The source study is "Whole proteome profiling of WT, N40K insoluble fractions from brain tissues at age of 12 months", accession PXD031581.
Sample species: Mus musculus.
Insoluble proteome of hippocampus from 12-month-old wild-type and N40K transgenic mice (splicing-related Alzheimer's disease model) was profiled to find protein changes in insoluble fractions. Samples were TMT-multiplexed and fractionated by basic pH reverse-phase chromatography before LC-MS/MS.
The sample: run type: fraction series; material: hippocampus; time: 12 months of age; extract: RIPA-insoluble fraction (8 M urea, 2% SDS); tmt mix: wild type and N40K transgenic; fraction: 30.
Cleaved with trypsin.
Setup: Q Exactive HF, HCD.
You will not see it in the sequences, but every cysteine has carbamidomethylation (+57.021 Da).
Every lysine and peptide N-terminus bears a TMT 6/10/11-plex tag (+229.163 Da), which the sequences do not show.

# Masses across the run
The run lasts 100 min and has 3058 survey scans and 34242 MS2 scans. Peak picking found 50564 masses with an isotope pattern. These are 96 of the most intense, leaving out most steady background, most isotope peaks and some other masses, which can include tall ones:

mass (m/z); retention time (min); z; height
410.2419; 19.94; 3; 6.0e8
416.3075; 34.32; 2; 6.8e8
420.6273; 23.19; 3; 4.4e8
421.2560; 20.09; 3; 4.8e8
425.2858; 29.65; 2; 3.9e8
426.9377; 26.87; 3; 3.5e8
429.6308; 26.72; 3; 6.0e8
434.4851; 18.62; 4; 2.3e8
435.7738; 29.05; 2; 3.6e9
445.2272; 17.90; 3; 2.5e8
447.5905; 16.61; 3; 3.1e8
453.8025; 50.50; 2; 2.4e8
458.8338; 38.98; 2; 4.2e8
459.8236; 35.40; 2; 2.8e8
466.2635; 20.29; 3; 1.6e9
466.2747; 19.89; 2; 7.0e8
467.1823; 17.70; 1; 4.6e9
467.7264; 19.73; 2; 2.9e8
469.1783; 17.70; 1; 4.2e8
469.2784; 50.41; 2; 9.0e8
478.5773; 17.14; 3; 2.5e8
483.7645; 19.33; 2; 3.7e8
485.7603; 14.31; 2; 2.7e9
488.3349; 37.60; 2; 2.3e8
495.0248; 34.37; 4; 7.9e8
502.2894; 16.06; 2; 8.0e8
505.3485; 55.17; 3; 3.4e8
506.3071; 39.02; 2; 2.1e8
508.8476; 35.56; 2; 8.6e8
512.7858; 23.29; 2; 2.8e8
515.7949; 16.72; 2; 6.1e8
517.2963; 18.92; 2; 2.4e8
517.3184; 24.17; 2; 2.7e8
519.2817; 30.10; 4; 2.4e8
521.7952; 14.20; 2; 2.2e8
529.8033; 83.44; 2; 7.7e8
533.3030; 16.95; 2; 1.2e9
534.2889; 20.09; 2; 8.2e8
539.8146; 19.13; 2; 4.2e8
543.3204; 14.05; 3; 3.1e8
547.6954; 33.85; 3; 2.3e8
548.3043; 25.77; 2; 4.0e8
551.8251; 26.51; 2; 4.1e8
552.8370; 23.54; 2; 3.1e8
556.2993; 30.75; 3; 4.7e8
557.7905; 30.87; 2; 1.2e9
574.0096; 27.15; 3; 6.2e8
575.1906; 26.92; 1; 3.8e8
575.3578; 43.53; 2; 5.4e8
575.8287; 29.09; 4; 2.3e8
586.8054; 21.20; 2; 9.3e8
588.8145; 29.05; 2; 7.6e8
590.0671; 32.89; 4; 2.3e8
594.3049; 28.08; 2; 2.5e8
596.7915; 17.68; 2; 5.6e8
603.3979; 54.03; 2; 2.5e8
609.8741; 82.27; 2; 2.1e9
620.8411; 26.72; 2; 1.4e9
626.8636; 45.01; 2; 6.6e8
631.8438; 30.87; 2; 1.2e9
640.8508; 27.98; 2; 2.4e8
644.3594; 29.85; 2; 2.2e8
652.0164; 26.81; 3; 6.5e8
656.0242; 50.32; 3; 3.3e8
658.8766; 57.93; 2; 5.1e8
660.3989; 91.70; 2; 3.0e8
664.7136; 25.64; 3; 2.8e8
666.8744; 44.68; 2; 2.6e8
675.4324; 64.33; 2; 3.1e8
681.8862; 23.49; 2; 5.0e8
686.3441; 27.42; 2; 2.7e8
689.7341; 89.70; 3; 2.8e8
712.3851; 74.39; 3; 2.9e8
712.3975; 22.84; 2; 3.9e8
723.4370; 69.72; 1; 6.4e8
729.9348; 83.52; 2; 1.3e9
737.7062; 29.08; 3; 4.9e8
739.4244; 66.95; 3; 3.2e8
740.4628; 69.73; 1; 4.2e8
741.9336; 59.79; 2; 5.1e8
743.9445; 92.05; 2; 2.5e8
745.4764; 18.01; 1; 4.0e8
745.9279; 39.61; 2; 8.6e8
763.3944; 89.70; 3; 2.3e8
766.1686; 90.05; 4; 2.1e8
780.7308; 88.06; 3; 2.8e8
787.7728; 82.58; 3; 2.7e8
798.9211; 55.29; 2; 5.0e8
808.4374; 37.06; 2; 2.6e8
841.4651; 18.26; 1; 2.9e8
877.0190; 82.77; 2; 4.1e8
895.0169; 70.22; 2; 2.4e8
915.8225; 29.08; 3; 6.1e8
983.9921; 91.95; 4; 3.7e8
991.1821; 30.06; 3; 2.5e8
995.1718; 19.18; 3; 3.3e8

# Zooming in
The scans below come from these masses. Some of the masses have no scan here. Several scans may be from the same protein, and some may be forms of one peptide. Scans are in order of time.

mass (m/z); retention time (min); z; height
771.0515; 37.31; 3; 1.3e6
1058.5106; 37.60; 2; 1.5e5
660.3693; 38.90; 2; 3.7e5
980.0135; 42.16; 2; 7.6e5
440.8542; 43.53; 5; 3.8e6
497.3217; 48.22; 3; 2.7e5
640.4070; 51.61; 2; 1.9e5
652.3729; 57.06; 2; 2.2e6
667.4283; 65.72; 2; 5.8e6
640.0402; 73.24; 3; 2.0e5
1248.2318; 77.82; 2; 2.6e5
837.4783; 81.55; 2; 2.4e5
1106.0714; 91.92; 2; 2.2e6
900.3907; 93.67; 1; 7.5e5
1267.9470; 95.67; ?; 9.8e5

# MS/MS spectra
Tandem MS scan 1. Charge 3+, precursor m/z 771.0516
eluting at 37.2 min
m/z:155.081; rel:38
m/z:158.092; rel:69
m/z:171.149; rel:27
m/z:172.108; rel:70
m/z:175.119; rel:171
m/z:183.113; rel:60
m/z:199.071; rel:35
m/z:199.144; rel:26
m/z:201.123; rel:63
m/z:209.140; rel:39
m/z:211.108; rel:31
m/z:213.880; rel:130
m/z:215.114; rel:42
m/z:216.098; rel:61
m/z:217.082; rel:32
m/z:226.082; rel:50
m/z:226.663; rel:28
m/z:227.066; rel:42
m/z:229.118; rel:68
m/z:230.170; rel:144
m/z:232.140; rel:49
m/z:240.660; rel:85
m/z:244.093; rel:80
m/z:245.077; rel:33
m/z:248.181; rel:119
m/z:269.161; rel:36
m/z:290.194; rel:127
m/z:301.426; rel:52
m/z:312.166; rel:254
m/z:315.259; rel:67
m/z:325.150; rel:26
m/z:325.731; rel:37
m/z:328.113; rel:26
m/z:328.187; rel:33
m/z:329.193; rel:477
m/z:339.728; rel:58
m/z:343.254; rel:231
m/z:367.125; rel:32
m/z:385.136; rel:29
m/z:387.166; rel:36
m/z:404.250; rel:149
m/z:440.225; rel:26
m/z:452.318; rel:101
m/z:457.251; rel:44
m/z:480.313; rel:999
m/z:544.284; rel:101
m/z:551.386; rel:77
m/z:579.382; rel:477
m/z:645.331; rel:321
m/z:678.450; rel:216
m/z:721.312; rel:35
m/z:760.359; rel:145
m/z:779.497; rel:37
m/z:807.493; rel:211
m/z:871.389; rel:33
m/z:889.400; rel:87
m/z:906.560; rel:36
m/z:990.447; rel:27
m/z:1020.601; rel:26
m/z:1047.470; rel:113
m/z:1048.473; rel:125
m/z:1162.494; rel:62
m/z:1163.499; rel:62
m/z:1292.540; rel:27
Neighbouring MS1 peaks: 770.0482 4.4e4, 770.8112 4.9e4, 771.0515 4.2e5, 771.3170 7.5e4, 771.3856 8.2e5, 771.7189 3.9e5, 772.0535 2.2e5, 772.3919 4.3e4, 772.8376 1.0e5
Peptide matches:
1. LHVVEVNEDGTEDTSQPGR (near certain)
Assigned peaks:
m/z:155.081; rel:38; id:internal-PG
m/z:158.092; rel:69; id:y1-NH3
m/z:171.149; rel:27; id:internal-VV-CO
m/z:172.108; rel:70; id:unknown
m/z:175.119; rel:171; id:y1
m/z:183.113; rel:60; id:unknown
m/z:199.071; rel:35; id:internal-DT-H2O
m/z:199.144; rel:26; id:internal-VV
m/z:201.123; rel:63; id:internal-VE-CO
m/z:209.140; rel:39; id:unknown
m/z:211.108; rel:31; id:internal-VE-H2O
m/z:213.880; rel:130; id:unknown
m/z:215.114; rel:42; id:y2-NH3
m/z:216.098; rel:61; id:internal-SQ
m/z:217.082; rel:32; id:internal-DT
m/z:226.082; rel:50; id:internal-NE-H2O
m/z:226.663; rel:28; id:unknown
m/z:227.066; rel:42; id:internal-ED-H2O
m/z:229.118; rel:68; id:internal-VE
m/z:230.170; rel:144; id:cleaved tag
m/z:232.140; rel:49; id:y2
m/z:240.660; rel:85; id:b2^2
m/z:244.093; rel:80; id:internal-NE
m/z:245.077; rel:33; id:internal-ED
m/z:248.181; rel:119; id:unknown
m/z:269.161; rel:36; id:unknown
m/z:290.194; rel:127; id:b3^2
m/z:301.426; rel:52; id:unknown
m/z:312.166; rel:254; id:y3-NH3
m/z:315.259; rel:67; id:a1
m/z:325.150; rel:26; id:unknown
m/z:325.731; rel:37; id:unknown
m/z:328.113; rel:26; id:unknown
m/z:328.187; rel:33; id:internal-VVE
m/z:329.193; rel:477; id:y3
m/z:339.728; rel:58; id:b4^2
m/z:343.254; rel:231; id:b1
m/z:367.125; rel:32; id:unknown
m/z:385.136; rel:29; id:unknown
m/z:387.166; rel:36; id:unknown
m/z:404.250; rel:149; id:b5^2
m/z:440.225; rel:26; id:y4-NH3
m/z:452.318; rel:101; id:a2
m/z:457.251; rel:44; id:y4
m/z:480.313; rel:999; id:b2
m/z:544.284; rel:101; id:y5
m/z:551.386; rel:77; id:a3
m/z:579.382; rel:477; id:b3
m/z:645.331; rel:321; id:y6
m/z:678.450; rel:216; id:b4
m/z:721.312; rel:35; id:unknown
m/z:760.359; rel:145; id:y7
m/z:779.497; rel:37; id:a5
m/z:807.493; rel:211; id:b5
m/z:871.389; rel:33; id:y8-H2O
m/z:889.400; rel:87; id:y8
m/z:906.560; rel:36; id:b6
m/z:990.447; rel:27; id:y9
m/z:1020.601; rel:26; id:b7
m/z:1047.470; rel:113; id:y10
m/z:1048.473; rel:125; id:y10 13C
m/z:1162.494; rel:62; id:y11
m/z:1163.499; rel:62; id:y11 13C
m/z:1292.540; rel:27; id:unknown

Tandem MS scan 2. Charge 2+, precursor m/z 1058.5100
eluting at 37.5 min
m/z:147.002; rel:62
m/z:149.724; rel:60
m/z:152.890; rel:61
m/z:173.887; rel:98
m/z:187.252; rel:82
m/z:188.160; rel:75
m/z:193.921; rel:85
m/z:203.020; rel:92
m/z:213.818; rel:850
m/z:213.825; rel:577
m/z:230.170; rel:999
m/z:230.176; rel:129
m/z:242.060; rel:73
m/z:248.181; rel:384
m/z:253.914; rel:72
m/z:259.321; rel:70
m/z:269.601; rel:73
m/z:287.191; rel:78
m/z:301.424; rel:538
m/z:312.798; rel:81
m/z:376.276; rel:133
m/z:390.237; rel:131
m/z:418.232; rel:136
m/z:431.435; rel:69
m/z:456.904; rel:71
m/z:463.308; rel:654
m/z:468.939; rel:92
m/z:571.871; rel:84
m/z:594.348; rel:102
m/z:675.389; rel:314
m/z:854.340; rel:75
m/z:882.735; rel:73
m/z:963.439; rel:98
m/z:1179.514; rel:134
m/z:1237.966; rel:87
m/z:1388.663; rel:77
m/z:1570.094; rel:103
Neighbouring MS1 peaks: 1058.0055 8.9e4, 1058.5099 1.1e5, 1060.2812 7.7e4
Peptide matches:
1. GMTNQSDTDNFPDSK at M+1 (near certain)
Assigned peaks:
m/z:147.002; rel:62; id:unknown
m/z:149.724; rel:60; id:unknown
m/z:152.890; rel:61; id:unknown
m/z:173.887; rel:98; id:unknown
m/z:187.252; rel:82; id:unknown
m/z:188.160; rel:75; id:unknown
m/z:193.921; rel:85; id:unknown
m/z:203.020; rel:92; id:unknown
m/z:213.818; rel:850; id:unknown
m/z:213.825; rel:577; id:unknown
m/z:230.170; rel:999; id:cleaved tag
m/z:230.176; rel:129; id:unknown
m/z:242.060; rel:73; id:unknown
m/z:248.181; rel:384; id:unknown
m/z:253.914; rel:72; id:unknown
m/z:259.321; rel:70; id:unknown
m/z:269.601; rel:73; id:unknown
m/z:287.191; rel:78; id:b1
m/z:301.424; rel:538; id:unknown
m/z:312.798; rel:81; id:unknown
m/z:376.276; rel:133; id:y1
m/z:390.237; rel:131; id:a2
m/z:418.232; rel:136; id:b2
m/z:431.435; rel:69; id:unknown
m/z:456.904; rel:71; id:unknown
m/z:463.308; rel:654; id:y2
m/z:468.939; rel:92; id:unknown
m/z:571.871; rel:84; id:unknown
m/z:594.348; rel:102; id:unknown
m/z:675.389; rel:314; id:y4
m/z:854.340; rel:75; id:unknown
m/z:882.735; rel:73; id:unknown
m/z:963.439; rel:98; id:b7
m/z:1179.514; rel:134; id:b9
m/z:1237.966; rel:87; id:unknown
m/z:1388.663; rel:77; id:unknown
m/z:1570.094; rel:103; id:unknown

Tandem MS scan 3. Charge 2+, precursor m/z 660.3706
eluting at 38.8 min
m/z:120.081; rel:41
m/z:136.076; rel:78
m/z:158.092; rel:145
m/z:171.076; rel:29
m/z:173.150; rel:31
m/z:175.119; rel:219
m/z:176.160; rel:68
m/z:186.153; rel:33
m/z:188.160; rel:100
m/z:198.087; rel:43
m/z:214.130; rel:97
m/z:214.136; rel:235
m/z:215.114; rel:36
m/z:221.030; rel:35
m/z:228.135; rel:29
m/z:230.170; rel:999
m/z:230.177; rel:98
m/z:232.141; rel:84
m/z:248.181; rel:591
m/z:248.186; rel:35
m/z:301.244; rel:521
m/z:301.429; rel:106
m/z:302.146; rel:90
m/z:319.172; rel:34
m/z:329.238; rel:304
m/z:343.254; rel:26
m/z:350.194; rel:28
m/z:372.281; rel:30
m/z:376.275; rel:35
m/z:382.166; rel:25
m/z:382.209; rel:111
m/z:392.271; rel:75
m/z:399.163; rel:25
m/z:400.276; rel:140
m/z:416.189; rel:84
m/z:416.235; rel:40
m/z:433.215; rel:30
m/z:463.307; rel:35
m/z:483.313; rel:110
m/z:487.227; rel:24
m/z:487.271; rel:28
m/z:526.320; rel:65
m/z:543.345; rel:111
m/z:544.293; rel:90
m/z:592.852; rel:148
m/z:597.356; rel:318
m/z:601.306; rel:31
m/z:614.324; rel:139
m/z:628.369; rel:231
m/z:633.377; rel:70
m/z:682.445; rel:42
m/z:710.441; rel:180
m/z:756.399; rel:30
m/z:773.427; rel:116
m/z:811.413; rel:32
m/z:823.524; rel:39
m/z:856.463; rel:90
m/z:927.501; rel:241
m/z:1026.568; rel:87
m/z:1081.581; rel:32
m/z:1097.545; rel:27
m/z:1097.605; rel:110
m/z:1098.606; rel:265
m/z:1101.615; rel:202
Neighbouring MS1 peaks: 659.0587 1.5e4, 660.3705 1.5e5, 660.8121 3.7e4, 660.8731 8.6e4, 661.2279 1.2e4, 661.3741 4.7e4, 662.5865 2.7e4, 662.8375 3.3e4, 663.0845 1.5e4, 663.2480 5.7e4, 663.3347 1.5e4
Peptide matches:
1. VAM(+15.99)NILNSGR (near certain)
Assigned peaks:
m/z:120.081; rel:41; id:unknown
m/z:136.076; rel:78; id:unknown
m/z:158.092; rel:145; id:y1-NH3
m/z:171.076; rel:29; id:unknown
m/z:173.150; rel:31; id:unknown
m/z:175.119; rel:219; id:y1
m/z:176.160; rel:68; id:unknown
m/z:186.153; rel:33; id:unknown
m/z:188.160; rel:100; id:unknown
m/z:198.087; rel:43; id:unknown
m/z:214.130; rel:97; id:y2-H2O
m/z:214.136; rel:235; id:unknown
m/z:215.114; rel:36; id:y2-NH3
m/z:221.030; rel:35; id:unknown
m/z:228.135; rel:29; id:unknown
m/z:230.170; rel:999; id:cleaved tag
m/z:230.177; rel:98; id:unknown
m/z:232.141; rel:84; id:y2
m/z:248.181; rel:591; id:unknown
m/z:248.186; rel:35; id:unknown
m/z:301.244; rel:521; id:a1
m/z:301.429; rel:106; id:unknown
m/z:302.146; rel:90; id:y3-NH3
m/z:319.172; rel:34; id:y3
m/z:329.238; rel:304; id:b1
m/z:343.254; rel:26; id:unknown
m/z:350.194; rel:28; id:unknown
m/z:372.281; rel:30; id:a2
m/z:376.275; rel:35; id:unknown
m/z:382.166; rel:25; id:unknown
m/z:382.209; rel:111; id:unknown
m/z:392.271; rel:75; id:unknown
m/z:399.163; rel:25; id:unknown
m/z:400.276; rel:140; id:b2
m/z:416.189; rel:84; id:y4-NH3
m/z:416.235; rel:40; id:unknown
m/z:433.215; rel:30; id:y4
m/z:463.307; rel:35; id:unknown
m/z:483.313; rel:110; id:b3-CH4SO
m/z:487.227; rel:24; id:unknown
m/z:487.271; rel:28; id:unknown
m/z:526.320; rel:65; id:unknown
m/z:543.345; rel:111; id:unknown
m/z:544.293; rel:90; id:unknown
m/z:592.852; rel:148; id:unknown
m/z:597.356; rel:318; id:b4-CH4SO
m/z:601.306; rel:31; id:unknown
m/z:614.324; rel:139; id:unknown
m/z:628.369; rel:231; id:precursor-CH4SO^2
m/z:633.377; rel:70; id:unknown
m/z:682.445; rel:42; id:unknown
m/z:710.441; rel:180; id:b5-CH4SO
m/z:756.399; rel:30; id:y7-NH3
m/z:773.427; rel:116; id:y7
m/z:811.413; rel:32; id:unknown
m/z:823.524; rel:39; id:b6-CH4SO
m/z:856.463; rel:90; id:y8-CH4SO
m/z:927.501; rel:241; id:y9-CH4SO
m/z:1026.568; rel:87; id:unknown
m/z:1081.581; rel:32; id:unknown
m/z:1097.545; rel:27; id:unknown
m/z:1097.605; rel:110; id:unknown
m/z:1098.606; rel:265; id:unknown
m/z:1101.615; rel:202; id:unknown

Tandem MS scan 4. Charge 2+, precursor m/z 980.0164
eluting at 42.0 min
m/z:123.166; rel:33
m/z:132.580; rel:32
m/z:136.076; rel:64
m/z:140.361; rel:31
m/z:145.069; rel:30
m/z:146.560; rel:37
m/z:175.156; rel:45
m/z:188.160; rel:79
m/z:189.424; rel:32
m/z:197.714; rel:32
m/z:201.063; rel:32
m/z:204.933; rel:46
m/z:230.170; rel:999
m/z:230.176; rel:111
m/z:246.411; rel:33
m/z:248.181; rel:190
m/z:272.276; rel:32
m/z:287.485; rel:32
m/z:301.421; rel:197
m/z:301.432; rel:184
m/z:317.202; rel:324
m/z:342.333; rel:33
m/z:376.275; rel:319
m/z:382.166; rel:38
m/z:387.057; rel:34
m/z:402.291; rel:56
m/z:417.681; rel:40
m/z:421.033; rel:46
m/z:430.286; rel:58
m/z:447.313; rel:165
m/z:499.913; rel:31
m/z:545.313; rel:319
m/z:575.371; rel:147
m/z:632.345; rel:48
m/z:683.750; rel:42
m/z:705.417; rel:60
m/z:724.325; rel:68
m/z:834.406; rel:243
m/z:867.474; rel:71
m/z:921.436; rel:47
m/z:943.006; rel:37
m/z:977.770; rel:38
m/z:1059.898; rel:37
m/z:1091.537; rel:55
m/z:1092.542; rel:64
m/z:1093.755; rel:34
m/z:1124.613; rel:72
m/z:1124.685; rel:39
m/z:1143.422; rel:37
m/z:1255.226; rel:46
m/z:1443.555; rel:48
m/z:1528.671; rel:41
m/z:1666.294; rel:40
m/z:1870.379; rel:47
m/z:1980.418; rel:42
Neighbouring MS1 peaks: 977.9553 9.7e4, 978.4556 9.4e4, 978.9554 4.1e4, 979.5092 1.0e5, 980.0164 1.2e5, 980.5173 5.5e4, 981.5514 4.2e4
Peptide matches:
1. SIDSSDSGIYEQAK at M+1 (near certain)
Assigned peaks:
m/z:123.166; rel:33; id:unknown
m/z:132.580; rel:32; id:unknown
m/z:136.076; rel:64; id:imm Y
m/z:140.361; rel:31; id:unknown
m/z:145.069; rel:30; id:unknown
m/z:146.560; rel:37; id:unknown
m/z:175.156; rel:45; id:unknown
m/z:188.160; rel:79; id:unknown
m/z:189.424; rel:32; id:unknown
m/z:197.714; rel:32; id:unknown
m/z:201.063; rel:32; id:unknown
m/z:204.933; rel:46; id:unknown
m/z:230.170; rel:999; id:cleaved tag
m/z:230.176; rel:111; id:unknown
m/z:246.411; rel:33; id:unknown
m/z:248.181; rel:190; id:unknown
m/z:272.276; rel:32; id:unknown
m/z:287.485; rel:32; id:unknown
m/z:301.421; rel:197; id:unknown
m/z:301.432; rel:184; id:unknown
m/z:317.202; rel:324; id:b1
m/z:342.333; rel:33; id:unknown
m/z:376.275; rel:319; id:y1
m/z:382.166; rel:38; id:unknown
m/z:387.057; rel:34; id:unknown
m/z:402.291; rel:56; id:a2
m/z:417.681; rel:40; id:unknown
m/z:421.033; rel:46; id:unknown
m/z:430.286; rel:58; id:b2
m/z:447.313; rel:165; id:y2
m/z:499.913; rel:31; id:unknown
m/z:545.313; rel:319; id:b3
m/z:575.371; rel:147; id:y3
m/z:632.345; rel:48; id:b4
m/z:683.750; rel:42; id:unknown
m/z:705.417; rel:60; id:unknown
m/z:724.325; rel:68; id:unknown
m/z:834.406; rel:243; id:b6
m/z:867.474; rel:71; id:y5
m/z:921.436; rel:47; id:b7
m/z:943.006; rel:37; id:unknown
m/z:977.770; rel:38; id:unknown
m/z:1059.898; rel:37; id:unknown
m/z:1091.537; rel:55; id:b9
m/z:1092.542; rel:64; id:b9 13C
m/z:1093.755; rel:34; id:unknown
m/z:1124.613; rel:72; id:y8
m/z:1124.685; rel:39; id:unknown
m/z:1143.422; rel:37; id:unknown
m/z:1255.226; rel:46; id:unknown
m/z:1443.555; rel:48; id:unknown
m/z:1528.671; rel:41; id:unknown
m/z:1666.294; rel:40; id:unknown
m/z:1870.379; rel:47; id:unknown
m/z:1980.418; rel:42; id:unknown

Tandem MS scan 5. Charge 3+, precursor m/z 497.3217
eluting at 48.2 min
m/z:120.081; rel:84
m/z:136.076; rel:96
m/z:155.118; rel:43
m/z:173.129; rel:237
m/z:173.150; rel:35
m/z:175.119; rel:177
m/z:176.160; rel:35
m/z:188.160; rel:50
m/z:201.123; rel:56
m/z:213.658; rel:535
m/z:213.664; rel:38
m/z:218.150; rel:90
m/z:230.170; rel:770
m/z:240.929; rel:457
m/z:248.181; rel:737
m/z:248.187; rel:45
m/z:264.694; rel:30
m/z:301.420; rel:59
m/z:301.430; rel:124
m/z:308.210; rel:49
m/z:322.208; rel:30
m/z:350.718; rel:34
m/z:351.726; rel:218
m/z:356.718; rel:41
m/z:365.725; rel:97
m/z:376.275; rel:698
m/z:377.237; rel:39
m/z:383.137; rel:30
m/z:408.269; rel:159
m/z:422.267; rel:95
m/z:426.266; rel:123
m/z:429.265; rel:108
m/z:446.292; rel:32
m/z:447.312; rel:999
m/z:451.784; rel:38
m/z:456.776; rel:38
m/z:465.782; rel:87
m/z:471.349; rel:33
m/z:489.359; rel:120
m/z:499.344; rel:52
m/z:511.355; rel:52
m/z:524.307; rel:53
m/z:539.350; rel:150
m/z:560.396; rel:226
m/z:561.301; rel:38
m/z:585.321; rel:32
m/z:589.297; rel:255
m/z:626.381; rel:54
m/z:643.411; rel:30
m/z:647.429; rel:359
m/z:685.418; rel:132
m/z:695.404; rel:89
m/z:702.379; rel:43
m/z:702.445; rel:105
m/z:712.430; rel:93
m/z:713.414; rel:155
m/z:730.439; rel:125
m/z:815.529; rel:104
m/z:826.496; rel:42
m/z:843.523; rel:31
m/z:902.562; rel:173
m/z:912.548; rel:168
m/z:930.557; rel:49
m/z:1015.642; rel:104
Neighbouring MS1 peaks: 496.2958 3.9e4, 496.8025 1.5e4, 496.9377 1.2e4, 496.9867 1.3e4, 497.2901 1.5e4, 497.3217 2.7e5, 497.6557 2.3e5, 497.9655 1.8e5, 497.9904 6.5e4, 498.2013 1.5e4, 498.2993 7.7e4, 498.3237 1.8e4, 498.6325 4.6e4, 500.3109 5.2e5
Peptide matches:
1. RGLSSLSLAK (near certain)
Assigned peaks:
m/z:120.081; rel:84; id:unknown
m/z:136.076; rel:96; id:unknown
m/z:155.118; rel:43; id:unknown
m/z:173.129; rel:237; id:unknown
m/z:173.150; rel:35; id:unknown
m/z:175.119; rel:177; id:unknown
m/z:176.160; rel:35; id:unknown
m/z:188.160; rel:50; id:unknown
m/z:201.123; rel:56; id:unknown
m/z:213.658; rel:535; id:unknown
m/z:213.664; rel:38; id:unknown
m/z:218.150; rel:90; id:unknown
m/z:230.170; rel:770; id:cleaved tag
m/z:240.929; rel:457; id:unknown
m/z:248.181; rel:737; id:unknown
m/z:248.187; rel:45; id:unknown
m/z:264.694; rel:30; id:unknown
m/z:301.420; rel:59; id:unknown
m/z:301.430; rel:124; id:unknown
m/z:308.210; rel:49; id:unknown
m/z:322.208; rel:30; id:b4^2
m/z:350.718; rel:34; id:unknown
m/z:351.726; rel:218; id:unknown
m/z:356.718; rel:41; id:b5-H2O^2
m/z:365.725; rel:97; id:b5^2
m/z:376.275; rel:698; id:y1
m/z:377.237; rel:39; id:unknown
m/z:383.137; rel:30; id:unknown
m/z:408.269; rel:159; id:unknown
m/z:422.267; rel:95; id:b6^2
m/z:426.266; rel:123; id:b2-NH3
m/z:429.265; rel:108; id:unknown
m/z:446.292; rel:32; id:unknown
m/z:447.312; rel:999; id:y2
m/z:451.784; rel:38; id:unknown
m/z:456.776; rel:38; id:b7-H2O^2
m/z:465.782; rel:87; id:b7^2
m/z:471.349; rel:33; id:unknown
m/z:489.359; rel:120; id:unknown
m/z:499.344; rel:52; id:unknown
m/z:511.355; rel:52; id:unknown
m/z:524.307; rel:53; id:unknown
m/z:539.350; rel:150; id:b3-NH3
m/z:560.396; rel:226; id:y3
m/z:561.301; rel:38; id:unknown
m/z:585.321; rel:32; id:unknown
m/z:589.297; rel:255; id:unknown
m/z:626.381; rel:54; id:b4-NH3
m/z:643.411; rel:30; id:b4
m/z:647.429; rel:359; id:y4
m/z:685.418; rel:132; id:unknown
m/z:695.404; rel:89; id:unknown
m/z:702.379; rel:43; id:unknown
m/z:702.445; rel:105; id:a5
m/z:712.430; rel:93; id:b5-H2O
m/z:713.414; rel:155; id:b5-NH3
m/z:730.439; rel:125; id:b5
m/z:815.529; rel:104; id:a6
m/z:826.496; rel:42; id:b6-NH3
m/z:843.523; rel:31; id:b6
m/z:902.562; rel:173; id:a7
m/z:912.548; rel:168; id:b7-H2O
m/z:930.557; rel:49; id:b7
m/z:1015.642; rel:104; id:unknown

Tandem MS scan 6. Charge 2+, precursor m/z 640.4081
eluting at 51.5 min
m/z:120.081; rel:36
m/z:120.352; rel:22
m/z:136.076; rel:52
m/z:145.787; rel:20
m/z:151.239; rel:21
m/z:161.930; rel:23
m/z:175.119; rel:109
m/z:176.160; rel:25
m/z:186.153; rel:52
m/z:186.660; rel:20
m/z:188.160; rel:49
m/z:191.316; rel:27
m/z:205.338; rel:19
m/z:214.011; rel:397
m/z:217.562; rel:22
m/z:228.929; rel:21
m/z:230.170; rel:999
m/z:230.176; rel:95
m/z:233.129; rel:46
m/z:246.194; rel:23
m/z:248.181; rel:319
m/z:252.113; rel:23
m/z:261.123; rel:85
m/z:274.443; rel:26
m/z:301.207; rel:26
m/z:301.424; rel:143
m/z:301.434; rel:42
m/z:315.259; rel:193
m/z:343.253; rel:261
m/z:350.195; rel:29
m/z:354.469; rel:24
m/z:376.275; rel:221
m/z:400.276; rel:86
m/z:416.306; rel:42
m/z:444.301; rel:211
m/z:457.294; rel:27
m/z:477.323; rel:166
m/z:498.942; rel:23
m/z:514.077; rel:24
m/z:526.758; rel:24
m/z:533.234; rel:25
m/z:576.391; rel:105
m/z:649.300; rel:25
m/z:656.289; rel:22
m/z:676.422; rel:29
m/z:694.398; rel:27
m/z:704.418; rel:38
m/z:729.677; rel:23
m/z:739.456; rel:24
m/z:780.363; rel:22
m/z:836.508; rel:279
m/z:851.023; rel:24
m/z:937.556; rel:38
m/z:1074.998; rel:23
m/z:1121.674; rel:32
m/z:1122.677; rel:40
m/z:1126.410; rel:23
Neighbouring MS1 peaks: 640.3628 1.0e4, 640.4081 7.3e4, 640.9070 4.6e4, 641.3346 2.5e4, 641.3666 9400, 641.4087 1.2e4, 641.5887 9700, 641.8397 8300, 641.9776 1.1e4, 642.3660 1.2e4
Peptide matches:
1. LTPYVTK (near certain)
Assigned peaks:
m/z:120.081; rel:36; id:unknown
m/z:120.352; rel:22; id:unknown
m/z:136.076; rel:52; id:imm Y
m/z:145.787; rel:20; id:unknown
m/z:151.239; rel:21; id:unknown
m/z:161.930; rel:23; id:unknown
m/z:175.119; rel:109; id:unknown
m/z:176.160; rel:25; id:unknown
m/z:186.153; rel:52; id:unknown
m/z:186.660; rel:20; id:unknown
m/z:188.160; rel:49; id:unknown
m/z:191.316; rel:27; id:unknown
m/z:205.338; rel:19; id:unknown
m/z:214.011; rel:397; id:unknown
m/z:217.562; rel:22; id:unknown
m/z:228.929; rel:21; id:unknown
m/z:230.170; rel:999; id:cleaved tag
m/z:230.176; rel:95; id:unknown
m/z:233.129; rel:46; id:unknown
m/z:246.194; rel:23; id:unknown
m/z:248.181; rel:319; id:unknown
m/z:252.113; rel:23; id:unknown
m/z:261.123; rel:85; id:unknown
m/z:274.443; rel:26; id:unknown
m/z:301.207; rel:26; id:unknown
m/z:301.424; rel:143; id:unknown
m/z:301.434; rel:42; id:unknown
m/z:315.259; rel:193; id:a1
m/z:343.253; rel:261; id:b1
m/z:350.195; rel:29; id:unknown
m/z:354.469; rel:24; id:unknown
m/z:376.275; rel:221; id:y1
m/z:400.276; rel:86; id:unknown
m/z:416.306; rel:42; id:a2
m/z:444.301; rel:211; id:b2
m/z:457.294; rel:27; id:unknown
m/z:477.323; rel:166; id:y2
m/z:498.942; rel:23; id:unknown
m/z:514.077; rel:24; id:unknown
m/z:526.758; rel:24; id:unknown
m/z:533.234; rel:25; id:unknown
m/z:576.391; rel:105; id:y3
m/z:649.300; rel:25; id:unknown
m/z:656.289; rel:22; id:unknown
m/z:676.422; rel:29; id:a4
m/z:694.398; rel:27; id:unknown
m/z:704.418; rel:38; id:b4
m/z:729.677; rel:23; id:unknown
m/z:739.456; rel:24; id:y4
m/z:780.363; rel:22; id:unknown
m/z:836.508; rel:279; id:y5
m/z:851.023; rel:24; id:unknown
m/z:937.556; rel:38; id:y6
m/z:1074.998; rel:23; id:unknown
m/z:1121.674; rel:32; id:unknown
m/z:1122.677; rel:40; id:unknown
m/z:1126.410; rel:23; id:unknown

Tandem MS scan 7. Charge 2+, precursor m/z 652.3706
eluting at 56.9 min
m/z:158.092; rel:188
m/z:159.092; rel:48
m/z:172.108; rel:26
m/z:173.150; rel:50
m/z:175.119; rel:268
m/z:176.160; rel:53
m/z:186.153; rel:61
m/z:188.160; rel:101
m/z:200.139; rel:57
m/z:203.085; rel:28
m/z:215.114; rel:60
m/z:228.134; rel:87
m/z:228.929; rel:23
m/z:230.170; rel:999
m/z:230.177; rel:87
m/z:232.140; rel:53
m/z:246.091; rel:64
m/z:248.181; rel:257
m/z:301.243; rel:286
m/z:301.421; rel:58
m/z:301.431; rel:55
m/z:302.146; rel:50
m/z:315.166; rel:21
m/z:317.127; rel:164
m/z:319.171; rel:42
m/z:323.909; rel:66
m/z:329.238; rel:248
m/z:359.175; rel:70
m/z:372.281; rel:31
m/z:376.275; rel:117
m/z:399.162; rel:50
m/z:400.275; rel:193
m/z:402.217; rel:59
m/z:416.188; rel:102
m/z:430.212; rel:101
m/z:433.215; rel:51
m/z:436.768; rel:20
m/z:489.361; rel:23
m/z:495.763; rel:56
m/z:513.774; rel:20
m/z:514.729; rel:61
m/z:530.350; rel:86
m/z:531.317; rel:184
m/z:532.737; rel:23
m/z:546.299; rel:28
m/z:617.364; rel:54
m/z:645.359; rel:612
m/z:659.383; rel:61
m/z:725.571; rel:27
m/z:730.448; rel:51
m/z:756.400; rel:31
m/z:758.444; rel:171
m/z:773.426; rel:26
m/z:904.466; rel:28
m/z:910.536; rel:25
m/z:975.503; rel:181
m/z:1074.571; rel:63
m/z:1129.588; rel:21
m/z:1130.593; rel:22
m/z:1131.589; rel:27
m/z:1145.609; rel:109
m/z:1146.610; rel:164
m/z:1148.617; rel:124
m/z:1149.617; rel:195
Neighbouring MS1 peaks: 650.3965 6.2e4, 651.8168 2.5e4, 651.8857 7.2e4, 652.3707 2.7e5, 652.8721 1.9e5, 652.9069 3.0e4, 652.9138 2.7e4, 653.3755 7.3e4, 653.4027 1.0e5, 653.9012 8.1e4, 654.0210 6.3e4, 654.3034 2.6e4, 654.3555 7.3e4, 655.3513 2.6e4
Relative to scan 3, the neutral mass is about 16.00 Da lighter. The peaks in common include that scan's b1, b2, y1, y2, y3, y4 and y7.
Peptide matches:
1. VAMNILNSGR (near certain)
Assigned peaks:
m/z:158.092; rel:188; id:y1-NH3
m/z:159.092; rel:48; id:unknown
m/z:172.108; rel:26; id:unknown
m/z:173.150; rel:50; id:unknown
m/z:175.119; rel:268; id:y1
m/z:176.160; rel:53; id:unknown
m/z:186.153; rel:61; id:unknown
m/z:188.160; rel:101; id:unknown
m/z:200.139; rel:57; id:internal-NI-CO
m/z:203.085; rel:28; id:internal-AM
m/z:215.114; rel:60; id:y2-NH3
m/z:228.134; rel:87; id:internal-NI
m/z:228.929; rel:23; id:unknown
m/z:230.170; rel:999; id:cleaved tag
m/z:230.177; rel:87; id:unknown
m/z:232.140; rel:53; id:y2
m/z:246.091; rel:64; id:internal-MN
m/z:248.181; rel:257; id:unknown
m/z:301.243; rel:286; id:a1
m/z:301.421; rel:58; id:unknown
m/z:301.431; rel:55; id:unknown
m/z:302.146; rel:50; id:y3-NH3
m/z:315.166; rel:21; id:internal-LNS
m/z:317.127; rel:164; id:internal-AMN
m/z:319.171; rel:42; id:y3
m/z:323.909; rel:66; id:unknown
m/z:329.238; rel:248; id:b1
m/z:359.175; rel:70; id:internal-MNI
m/z:372.281; rel:31; id:a2
m/z:376.275; rel:117; id:unknown
m/z:399.162; rel:50; id:unknown
m/z:400.275; rel:193; id:b2
m/z:402.217; rel:59; id:unknown
m/z:416.188; rel:102; id:y4-NH3
m/z:430.212; rel:101; id:internal-AMNI
m/z:433.215; rel:51; id:y4
m/z:436.768; rel:20; id:unknown
m/z:489.361; rel:23; id:unknown
m/z:495.763; rel:56; id:unknown
m/z:513.774; rel:20; id:unknown
m/z:514.729; rel:61; id:unknown
m/z:530.350; rel:86; id:unknown
m/z:531.317; rel:184; id:b3
m/z:532.737; rel:23; id:unknown
m/z:546.299; rel:28; id:y5
m/z:617.364; rel:54; id:a4
m/z:645.359; rel:612; id:b4
m/z:659.383; rel:61; id:y6
m/z:725.571; rel:27; id:unknown
m/z:730.448; rel:51; id:a5
m/z:756.400; rel:31; id:y7-NH3
m/z:758.444; rel:171; id:b5
m/z:773.426; rel:26; id:y7
m/z:904.466; rel:28; id:y8
m/z:910.536; rel:25; id:unknown
m/z:975.503; rel:181; id:y9
m/z:1074.571; rel:63; id:unknown
m/z:1129.588; rel:21; id:unknown
m/z:1130.593; rel:22; id:unknown
m/z:1131.589; rel:27; id:unknown
m/z:1145.609; rel:109; id:unknown
m/z:1146.610; rel:164; id:unknown
m/z:1148.617; rel:124; id:unknown
m/z:1149.617; rel:195; id:unknown

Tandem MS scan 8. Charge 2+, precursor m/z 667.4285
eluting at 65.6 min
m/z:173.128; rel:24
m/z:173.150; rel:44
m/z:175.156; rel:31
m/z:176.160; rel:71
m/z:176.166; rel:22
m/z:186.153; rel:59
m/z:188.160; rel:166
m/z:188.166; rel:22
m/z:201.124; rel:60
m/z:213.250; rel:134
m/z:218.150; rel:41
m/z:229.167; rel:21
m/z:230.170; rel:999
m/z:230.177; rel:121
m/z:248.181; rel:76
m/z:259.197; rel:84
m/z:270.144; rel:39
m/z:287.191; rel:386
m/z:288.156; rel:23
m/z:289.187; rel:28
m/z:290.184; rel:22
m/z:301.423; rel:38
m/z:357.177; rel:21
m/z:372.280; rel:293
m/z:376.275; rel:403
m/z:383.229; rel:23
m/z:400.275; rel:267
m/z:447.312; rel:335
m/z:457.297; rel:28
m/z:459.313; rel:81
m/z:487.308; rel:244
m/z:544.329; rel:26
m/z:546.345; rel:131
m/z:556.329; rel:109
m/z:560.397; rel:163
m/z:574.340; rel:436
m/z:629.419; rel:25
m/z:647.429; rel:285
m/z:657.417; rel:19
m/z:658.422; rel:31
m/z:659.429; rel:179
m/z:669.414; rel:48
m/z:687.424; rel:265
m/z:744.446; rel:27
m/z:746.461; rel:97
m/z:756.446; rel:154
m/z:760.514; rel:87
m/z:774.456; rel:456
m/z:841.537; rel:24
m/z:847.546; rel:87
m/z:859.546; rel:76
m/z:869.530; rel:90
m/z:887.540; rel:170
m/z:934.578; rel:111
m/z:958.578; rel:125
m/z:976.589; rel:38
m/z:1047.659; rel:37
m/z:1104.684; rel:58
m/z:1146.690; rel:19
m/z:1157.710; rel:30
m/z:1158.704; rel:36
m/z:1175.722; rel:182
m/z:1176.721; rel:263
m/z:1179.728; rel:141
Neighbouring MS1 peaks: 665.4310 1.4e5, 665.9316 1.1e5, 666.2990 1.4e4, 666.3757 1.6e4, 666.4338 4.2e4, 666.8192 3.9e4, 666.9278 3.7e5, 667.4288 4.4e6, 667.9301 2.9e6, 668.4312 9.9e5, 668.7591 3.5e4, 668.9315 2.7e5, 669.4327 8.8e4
Against scan 5, this peptide measures about 156.10 Da lighter. The peaks in common include that scan's y1, y2, y3 and y4. Moved by the same mass: that scan's b4 to 487.308 (b3 here), b5 to 574.340 (b4 here), b6 to 687.424 (b5 here), b7 to 774.456 (b6 here).
Peptide matches:
1. GLSSLSLAK (near certain)
Assigned peaks:
m/z:173.128; rel:24; id:internal-LS-CO
m/z:173.150; rel:44; id:unknown
m/z:175.156; rel:31; id:unknown
m/z:176.160; rel:71; id:unknown
m/z:176.166; rel:22; id:unknown
m/z:186.153; rel:59; id:unknown
m/z:188.160; rel:166; id:unknown
m/z:188.166; rel:22; id:unknown
m/z:201.124; rel:60; id:internal-LS
m/z:213.250; rel:134; id:unknown
m/z:218.150; rel:41; id:unknown
m/z:229.167; rel:21; id:unknown
m/z:230.170; rel:999; id:cleaved tag
m/z:230.177; rel:121; id:unknown
m/z:248.181; rel:76; id:unknown
m/z:259.197; rel:84; id:a1
m/z:270.144; rel:39; id:internal-LSS-H2O
m/z:287.191; rel:386; id:b1
m/z:288.156; rel:23; id:internal-LSS
m/z:289.187; rel:28; id:unknown
m/z:290.184; rel:22; id:unknown
m/z:301.423; rel:38; id:unknown
m/z:357.177; rel:21; id:unknown
m/z:372.280; rel:293; id:a2
m/z:376.275; rel:403; id:y1
m/z:383.229; rel:23; id:unknown
m/z:400.275; rel:267; id:b2
m/z:447.312; rel:335; id:y2
m/z:457.297; rel:28; id:unknown
m/z:459.313; rel:81; id:a3
m/z:487.308; rel:244; id:b3
m/z:544.329; rel:26; id:unknown
m/z:546.345; rel:131; id:a4
m/z:556.329; rel:109; id:b4-H2O
m/z:560.397; rel:163; id:y3
m/z:574.340; rel:436; id:b4
m/z:629.419; rel:25; id:y4-H2O
m/z:647.429; rel:285; id:y4
m/z:657.417; rel:19; id:unknown
m/z:658.422; rel:31; id:precursor-H2O^2
m/z:659.429; rel:179; id:a5
m/z:669.414; rel:48; id:b5-H2O
m/z:687.424; rel:265; id:b5
m/z:744.446; rel:27; id:unknown
m/z:746.461; rel:97; id:a6
m/z:756.446; rel:154; id:b6-H2O
m/z:760.514; rel:87; id:y5
m/z:774.456; rel:456; id:b6
m/z:841.537; rel:24; id:unknown
m/z:847.546; rel:87; id:y6
m/z:859.546; rel:76; id:a7
m/z:869.530; rel:90; id:b7-H2O
m/z:887.540; rel:170; id:b7
m/z:934.578; rel:111; id:y7
m/z:958.578; rel:125; id:b8
m/z:976.589; rel:38; id:unknown
m/z:1047.659; rel:37; id:y8
m/z:1104.684; rel:58; id:unknown
m/z:1146.690; rel:19; id:unknown
m/z:1157.710; rel:30; id:unknown
m/z:1158.704; rel:36; id:unknown
m/z:1175.722; rel:182; id:unknown
m/z:1176.721; rel:263; id:unknown
m/z:1179.728; rel:141; id:unknown

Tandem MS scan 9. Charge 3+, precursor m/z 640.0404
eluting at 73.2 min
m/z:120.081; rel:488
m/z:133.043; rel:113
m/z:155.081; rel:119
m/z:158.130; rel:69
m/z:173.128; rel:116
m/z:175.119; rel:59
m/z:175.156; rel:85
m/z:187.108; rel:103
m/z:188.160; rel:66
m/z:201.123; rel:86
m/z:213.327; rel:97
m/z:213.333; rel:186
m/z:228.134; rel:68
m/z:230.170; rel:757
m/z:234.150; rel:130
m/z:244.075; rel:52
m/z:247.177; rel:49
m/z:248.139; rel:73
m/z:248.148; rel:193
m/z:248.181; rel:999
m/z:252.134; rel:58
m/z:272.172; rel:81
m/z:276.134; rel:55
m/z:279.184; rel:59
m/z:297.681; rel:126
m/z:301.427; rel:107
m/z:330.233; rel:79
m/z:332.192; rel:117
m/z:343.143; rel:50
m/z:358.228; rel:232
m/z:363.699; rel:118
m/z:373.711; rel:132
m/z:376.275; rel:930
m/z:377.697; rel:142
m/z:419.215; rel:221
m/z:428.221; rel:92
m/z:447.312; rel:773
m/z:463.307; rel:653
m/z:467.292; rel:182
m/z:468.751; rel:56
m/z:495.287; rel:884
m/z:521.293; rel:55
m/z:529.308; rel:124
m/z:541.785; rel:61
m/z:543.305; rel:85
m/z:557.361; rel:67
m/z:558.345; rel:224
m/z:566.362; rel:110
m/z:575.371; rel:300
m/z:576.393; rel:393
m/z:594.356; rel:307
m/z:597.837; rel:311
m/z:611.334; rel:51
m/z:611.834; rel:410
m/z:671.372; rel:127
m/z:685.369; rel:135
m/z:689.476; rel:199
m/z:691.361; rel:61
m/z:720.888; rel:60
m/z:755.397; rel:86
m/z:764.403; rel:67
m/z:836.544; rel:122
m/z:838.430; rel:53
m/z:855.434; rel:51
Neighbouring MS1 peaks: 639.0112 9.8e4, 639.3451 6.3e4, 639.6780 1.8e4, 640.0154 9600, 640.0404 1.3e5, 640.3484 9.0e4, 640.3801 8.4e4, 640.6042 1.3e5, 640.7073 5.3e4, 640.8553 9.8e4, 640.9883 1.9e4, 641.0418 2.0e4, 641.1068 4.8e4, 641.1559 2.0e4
Peptide matches:
1. AGHVCTVQFLISK (near certain)
Assigned peaks:
m/z:120.081; rel:488; id:imm F
m/z:133.043; rel:113; id:imm C(cam)
m/z:155.081; rel:119; id:unknown
m/z:158.130; rel:69; id:unknown
m/z:173.128; rel:116; id:internal-TV-CO
m/z:175.119; rel:59; id:unknown
m/z:175.156; rel:85; id:unknown
m/z:187.108; rel:103; id:unknown
m/z:188.160; rel:66; id:unknown
m/z:201.123; rel:86; id:internal-TV
m/z:213.327; rel:97; id:unknown
m/z:213.333; rel:186; id:unknown
m/z:228.134; rel:68; id:internal-VQ
m/z:230.170; rel:757; id:cleaved tag
m/z:234.150; rel:130; id:unknown
m/z:244.075; rel:52; id:unknown
m/z:247.177; rel:49; id:unknown
m/z:248.139; rel:73; id:internal-QF-CO
m/z:248.148; rel:193; id:b3^2
m/z:248.181; rel:999; id:unknown
m/z:252.134; rel:58; id:unknown
m/z:272.172; rel:81; id:unknown
m/z:276.134; rel:55; id:internal-QF
m/z:279.184; rel:59; id:unknown
m/z:297.681; rel:126; id:b4^2
m/z:301.427; rel:107; id:unknown
m/z:330.233; rel:79; id:a2
m/z:332.192; rel:117; id:unknown
m/z:343.143; rel:50; id:unknown
m/z:358.228; rel:232; id:b2
m/z:363.699; rel:118; id:unknown
m/z:373.711; rel:132; id:unknown
m/z:376.275; rel:930; id:y1
m/z:377.697; rel:142; id:b5^2
m/z:419.215; rel:221; id:b6-H2O^2
m/z:428.221; rel:92; id:b6^2
m/z:447.312; rel:773; id:unknown
m/z:463.307; rel:653; id:y2
m/z:467.292; rel:182; id:a3
m/z:468.751; rel:56; id:b7-H2O^2
m/z:495.287; rel:884; id:b3
m/z:521.293; rel:55; id:unknown
m/z:529.308; rel:124; id:unknown
m/z:541.785; rel:61; id:b8^2
m/z:543.305; rel:85; id:unknown
m/z:557.361; rel:67; id:unknown
m/z:558.345; rel:224; id:unknown
m/z:566.362; rel:110; id:a4
m/z:575.371; rel:300; id:unknown
m/z:576.393; rel:393; id:y3
m/z:594.356; rel:307; id:b4
m/z:597.837; rel:311; id:unknown
m/z:611.334; rel:51; id:unknown
m/z:611.834; rel:410; id:unknown
m/z:671.372; rel:127; id:unknown
m/z:685.369; rel:135; id:unknown
m/z:689.476; rel:199; id:y4
m/z:691.361; rel:61; id:unknown
m/z:720.888; rel:60; id:unknown
m/z:755.397; rel:86; id:unknown
m/z:764.403; rel:67; id:unknown
m/z:836.544; rel:122; id:y5
m/z:838.430; rel:53; id:unknown
m/z:855.434; rel:51; id:b6

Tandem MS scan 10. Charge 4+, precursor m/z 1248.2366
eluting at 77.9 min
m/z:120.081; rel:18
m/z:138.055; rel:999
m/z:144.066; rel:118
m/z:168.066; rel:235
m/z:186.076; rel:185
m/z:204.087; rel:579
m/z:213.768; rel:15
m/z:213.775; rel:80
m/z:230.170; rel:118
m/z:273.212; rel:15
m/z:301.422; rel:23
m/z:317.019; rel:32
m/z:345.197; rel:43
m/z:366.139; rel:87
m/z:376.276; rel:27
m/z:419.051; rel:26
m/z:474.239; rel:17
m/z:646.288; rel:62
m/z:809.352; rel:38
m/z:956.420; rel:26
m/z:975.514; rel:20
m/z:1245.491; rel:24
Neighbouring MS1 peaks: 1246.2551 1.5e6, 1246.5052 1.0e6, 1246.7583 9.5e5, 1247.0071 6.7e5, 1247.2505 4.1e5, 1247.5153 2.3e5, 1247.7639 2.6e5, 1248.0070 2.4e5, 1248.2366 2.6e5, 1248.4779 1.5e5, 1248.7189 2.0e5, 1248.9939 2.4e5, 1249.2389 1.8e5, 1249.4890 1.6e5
Peptide matches: no reliable match

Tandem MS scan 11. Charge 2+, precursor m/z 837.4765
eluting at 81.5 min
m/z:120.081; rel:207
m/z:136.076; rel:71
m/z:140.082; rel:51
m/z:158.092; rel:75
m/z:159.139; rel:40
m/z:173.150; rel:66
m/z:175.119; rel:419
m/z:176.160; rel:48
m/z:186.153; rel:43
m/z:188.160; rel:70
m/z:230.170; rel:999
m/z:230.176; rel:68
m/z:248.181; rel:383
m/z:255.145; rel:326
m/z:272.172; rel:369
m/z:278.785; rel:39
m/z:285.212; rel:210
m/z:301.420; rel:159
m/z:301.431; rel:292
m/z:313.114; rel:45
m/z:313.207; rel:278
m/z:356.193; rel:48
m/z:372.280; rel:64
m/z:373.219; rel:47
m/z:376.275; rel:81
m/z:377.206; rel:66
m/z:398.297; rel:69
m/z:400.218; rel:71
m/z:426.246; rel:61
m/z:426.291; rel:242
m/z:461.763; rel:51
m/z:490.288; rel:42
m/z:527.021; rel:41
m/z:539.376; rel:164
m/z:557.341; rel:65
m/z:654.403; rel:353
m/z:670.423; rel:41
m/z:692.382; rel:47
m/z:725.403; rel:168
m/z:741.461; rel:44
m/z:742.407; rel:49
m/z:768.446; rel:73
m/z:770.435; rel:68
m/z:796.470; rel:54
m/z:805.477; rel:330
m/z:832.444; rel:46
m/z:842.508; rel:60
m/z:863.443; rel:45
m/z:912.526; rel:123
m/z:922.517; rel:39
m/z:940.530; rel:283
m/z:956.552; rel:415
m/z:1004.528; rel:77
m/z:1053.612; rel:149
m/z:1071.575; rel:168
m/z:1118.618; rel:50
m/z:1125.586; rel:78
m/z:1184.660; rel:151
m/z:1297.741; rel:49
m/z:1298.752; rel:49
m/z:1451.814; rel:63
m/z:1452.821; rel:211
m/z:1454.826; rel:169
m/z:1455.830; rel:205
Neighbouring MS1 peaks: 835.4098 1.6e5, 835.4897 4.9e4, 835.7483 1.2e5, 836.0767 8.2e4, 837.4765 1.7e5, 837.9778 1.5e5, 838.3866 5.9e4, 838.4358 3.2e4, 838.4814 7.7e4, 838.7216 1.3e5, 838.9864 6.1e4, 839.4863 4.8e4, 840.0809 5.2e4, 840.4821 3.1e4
Peptide matches:
1. M(+15.99)LLDNTALLATPR (near certain)
Assigned peaks:
m/z:120.081; rel:207; id:unknown
m/z:136.076; rel:71; id:unknown
m/z:140.082; rel:51; id:unknown
m/z:158.092; rel:75; id:y1-NH3
m/z:159.139; rel:40; id:unknown
m/z:173.150; rel:66; id:unknown
m/z:175.119; rel:419; id:y1
m/z:176.160; rel:48; id:unknown
m/z:186.153; rel:43; id:unknown
m/z:188.160; rel:70; id:unknown
m/z:230.170; rel:999; id:cleaved tag
m/z:230.176; rel:68; id:unknown
m/z:248.181; rel:383; id:unknown
m/z:255.145; rel:326; id:y2-NH3
m/z:272.172; rel:369; id:y2
m/z:278.785; rel:39; id:unknown
m/z:285.212; rel:210; id:unknown
m/z:301.420; rel:159; id:unknown
m/z:301.431; rel:292; id:unknown
m/z:313.114; rel:45; id:unknown
m/z:313.207; rel:278; id:unknown
m/z:356.193; rel:48; id:y3-NH3
m/z:372.280; rel:64; id:unknown
m/z:373.219; rel:47; id:y3
m/z:376.275; rel:81; id:unknown
m/z:377.206; rel:66; id:b1
m/z:398.297; rel:69; id:unknown
m/z:400.218; rel:71; id:internal-NTAL
m/z:426.246; rel:61; id:y4-H2O
m/z:426.291; rel:242; id:b2-CH4SO
m/z:461.763; rel:51; id:unknown
m/z:490.288; rel:42; id:b2
m/z:527.021; rel:41; id:unknown
m/z:539.376; rel:164; id:b3-CH4SO
m/z:557.341; rel:65; id:y5
m/z:654.403; rel:353; id:b4-CH4SO
m/z:670.423; rel:41; id:y6
m/z:692.382; rel:47; id:unknown
m/z:725.403; rel:168; id:unknown
m/z:741.461; rel:44; id:y7
m/z:742.407; rel:49; id:unknown
m/z:768.446; rel:73; id:b5-CH4SO
m/z:770.435; rel:68; id:unknown
m/z:796.470; rel:54; id:unknown
m/z:805.477; rel:330; id:precursor-CH4SO^2
m/z:832.444; rel:46; id:b5
m/z:842.508; rel:60; id:y8
m/z:863.443; rel:45; id:unknown
m/z:912.526; rel:123; id:unknown
m/z:922.517; rel:39; id:unknown
m/z:940.530; rel:283; id:b7-CH4SO
m/z:956.552; rel:415; id:y9
m/z:1004.528; rel:77; id:b7
m/z:1053.612; rel:149; id:b8-CH4SO
m/z:1071.575; rel:168; id:y10
m/z:1118.618; rel:50; id:unknown
m/z:1125.586; rel:78; id:unknown
m/z:1184.660; rel:151; id:y11
m/z:1297.741; rel:49; id:y12
m/z:1298.752; rel:49; id:y12 13C
m/z:1451.814; rel:63; id:unknown
m/z:1452.821; rel:211; id:unknown
m/z:1454.826; rel:169; id:unknown
m/z:1455.830; rel:205; id:unknown

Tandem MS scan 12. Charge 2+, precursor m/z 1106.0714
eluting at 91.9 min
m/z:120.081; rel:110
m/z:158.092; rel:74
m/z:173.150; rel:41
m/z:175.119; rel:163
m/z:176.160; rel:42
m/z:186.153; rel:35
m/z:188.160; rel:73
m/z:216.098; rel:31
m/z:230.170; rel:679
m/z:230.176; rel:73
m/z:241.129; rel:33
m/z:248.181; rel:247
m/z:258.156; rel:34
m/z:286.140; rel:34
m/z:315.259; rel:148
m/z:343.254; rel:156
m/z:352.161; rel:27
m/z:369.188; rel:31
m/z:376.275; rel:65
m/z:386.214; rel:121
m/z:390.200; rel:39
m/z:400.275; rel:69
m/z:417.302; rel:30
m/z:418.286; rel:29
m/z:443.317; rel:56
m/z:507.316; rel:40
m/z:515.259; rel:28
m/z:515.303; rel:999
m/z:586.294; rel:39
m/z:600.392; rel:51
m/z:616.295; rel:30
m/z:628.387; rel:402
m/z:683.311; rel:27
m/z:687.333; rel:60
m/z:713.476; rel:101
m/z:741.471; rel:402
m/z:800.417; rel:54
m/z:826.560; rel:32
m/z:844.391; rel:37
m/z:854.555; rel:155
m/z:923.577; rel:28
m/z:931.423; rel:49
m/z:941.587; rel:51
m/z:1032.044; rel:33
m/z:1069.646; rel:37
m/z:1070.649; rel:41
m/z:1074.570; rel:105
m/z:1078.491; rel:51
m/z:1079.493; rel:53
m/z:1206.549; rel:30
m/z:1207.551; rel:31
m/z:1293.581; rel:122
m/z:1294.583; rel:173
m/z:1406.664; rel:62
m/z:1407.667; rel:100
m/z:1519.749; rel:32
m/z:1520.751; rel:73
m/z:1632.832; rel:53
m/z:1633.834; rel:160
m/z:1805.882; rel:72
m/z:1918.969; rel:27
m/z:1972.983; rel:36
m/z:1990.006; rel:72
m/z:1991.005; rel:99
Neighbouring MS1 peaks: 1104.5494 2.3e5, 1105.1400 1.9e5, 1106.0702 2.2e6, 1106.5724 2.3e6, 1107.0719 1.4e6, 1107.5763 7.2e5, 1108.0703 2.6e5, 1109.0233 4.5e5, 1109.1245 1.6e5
Peptide matches:
1. LGDLLISQFSGSNAEQM(+15.99)R (near certain)
Assigned peaks:
m/z:120.081; rel:110; id:imm F
m/z:158.092; rel:74; id:y1-NH3
m/z:173.150; rel:41; id:unknown
m/z:175.119; rel:163; id:y1
m/z:176.160; rel:42; id:unknown
m/z:186.153; rel:35; id:unknown
m/z:188.160; rel:73; id:unknown
m/z:216.098; rel:31; id:internal-SQ
m/z:230.170; rel:679; id:cleaved tag
m/z:230.176; rel:73; id:unknown
m/z:241.129; rel:33; id:unknown
m/z:248.181; rel:247; id:unknown
m/z:258.156; rel:34; id:y2-CH4SO
m/z:286.140; rel:34; id:internal-GDL
m/z:315.259; rel:148; id:a1
m/z:343.254; rel:156; id:b1
m/z:352.161; rel:27; id:unknown
m/z:369.188; rel:31; id:unknown
m/z:376.275; rel:65; id:unknown
m/z:386.214; rel:121; id:y3-CH4SO
m/z:390.200; rel:39; id:unknown
m/z:400.275; rel:69; id:b2
m/z:417.302; rel:30; id:unknown
m/z:418.286; rel:29; id:unknown
m/z:443.317; rel:56; id:unknown
m/z:507.316; rel:40; id:unknown
m/z:515.259; rel:28; id:y4-CH4SO
m/z:515.303; rel:999; id:b3
m/z:586.294; rel:39; id:y5-CH4SO
m/z:600.392; rel:51; id:a4
m/z:616.295; rel:30; id:unknown
m/z:628.387; rel:402; id:b4
m/z:683.311; rel:27; id:unknown
m/z:687.333; rel:60; id:unknown
m/z:713.476; rel:101; id:a5
m/z:741.471; rel:402; id:b5
m/z:800.417; rel:54; id:unknown
m/z:826.560; rel:32; id:a6
m/z:844.391; rel:37; id:y8-CH4SO
m/z:854.555; rel:155; id:b6
m/z:923.577; rel:28; id:b7-H2O
m/z:931.423; rel:49; id:y9-CH4SO
m/z:941.587; rel:51; id:b7
m/z:1032.044; rel:33; id:unknown
m/z:1069.646; rel:37; id:b8
m/z:1070.649; rel:41; id:b8 13C
m/z:1074.570; rel:105; id:unknown
m/z:1078.491; rel:51; id:y10-CH4SO
m/z:1079.493; rel:53; id:y10-CH4SO 13C
m/z:1206.549; rel:30; id:y11-CH4SO
m/z:1207.551; rel:31; id:y11-CH4SO 13C
m/z:1293.581; rel:122; id:y12-CH4SO
m/z:1294.583; rel:173; id:y12-CH4SO 13C
m/z:1406.664; rel:62; id:y13-CH4SO
m/z:1407.667; rel:100; id:y13-CH4SO 13C
m/z:1519.749; rel:32; id:y14-CH4SO
m/z:1520.751; rel:73; id:unknown
m/z:1632.832; rel:53; id:y15-CH4SO
m/z:1633.834; rel:160; id:unknown
m/z:1805.882; rel:72; id:unknown
m/z:1918.969; rel:27; id:unknown
m/z:1972.983; rel:36; id:unknown
m/z:1990.006; rel:72; id:unknown
m/z:1991.005; rel:99; id:unknown

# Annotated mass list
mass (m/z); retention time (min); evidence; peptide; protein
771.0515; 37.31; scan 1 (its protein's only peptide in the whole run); LHVVEVNEDGTEDTSQPGR; Tbr1 (rests on one peptide)
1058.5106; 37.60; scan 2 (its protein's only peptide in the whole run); GMTNQSDTDNFPDSK at M+1; Tbr1 (rests on one peptide)
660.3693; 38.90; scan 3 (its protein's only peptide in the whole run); VAM(+15.99)NILNSGR; Acad9 (rests on one peptide)
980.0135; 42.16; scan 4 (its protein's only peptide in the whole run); SIDSSDSGIYEQAK at M+1; Tbr1 (rests on one peptide)
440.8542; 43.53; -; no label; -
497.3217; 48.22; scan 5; RGLSSLSLAK; Arhgef2
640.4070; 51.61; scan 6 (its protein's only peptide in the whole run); LTPYVTK; Per1 (rests on one peptide)
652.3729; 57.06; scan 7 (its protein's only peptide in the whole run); VAMNILNSGR; Acad9 (rests on one peptide)
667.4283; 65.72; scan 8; GLSSLSLAK; Arhgef2
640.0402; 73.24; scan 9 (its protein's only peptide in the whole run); AGHVCTVQFLISK; Ankrd17 (rests on one peptide)
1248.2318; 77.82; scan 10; no label; -
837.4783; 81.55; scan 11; M(+15.99)LLDNTALLATPR; Synj2
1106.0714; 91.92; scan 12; LGDLLISQFSGSNAEQM(+15.99)R; Arhgef2
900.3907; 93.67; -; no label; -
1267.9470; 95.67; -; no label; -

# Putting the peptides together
- Scans 1, 2 and 4: 3 peptides of T-box brain protein 1 (Tbr1, Q64336). These scans cover residues 58-72, 337-355 and 622-635 of its 681 residues.
- Scans 5, 8 and 12: 3 peptides of Rho guanine nucleotide exchange factor 2 (Arhgef2, Q60875). These scans cover residues 139-148 and 319-336 of its 985 residues.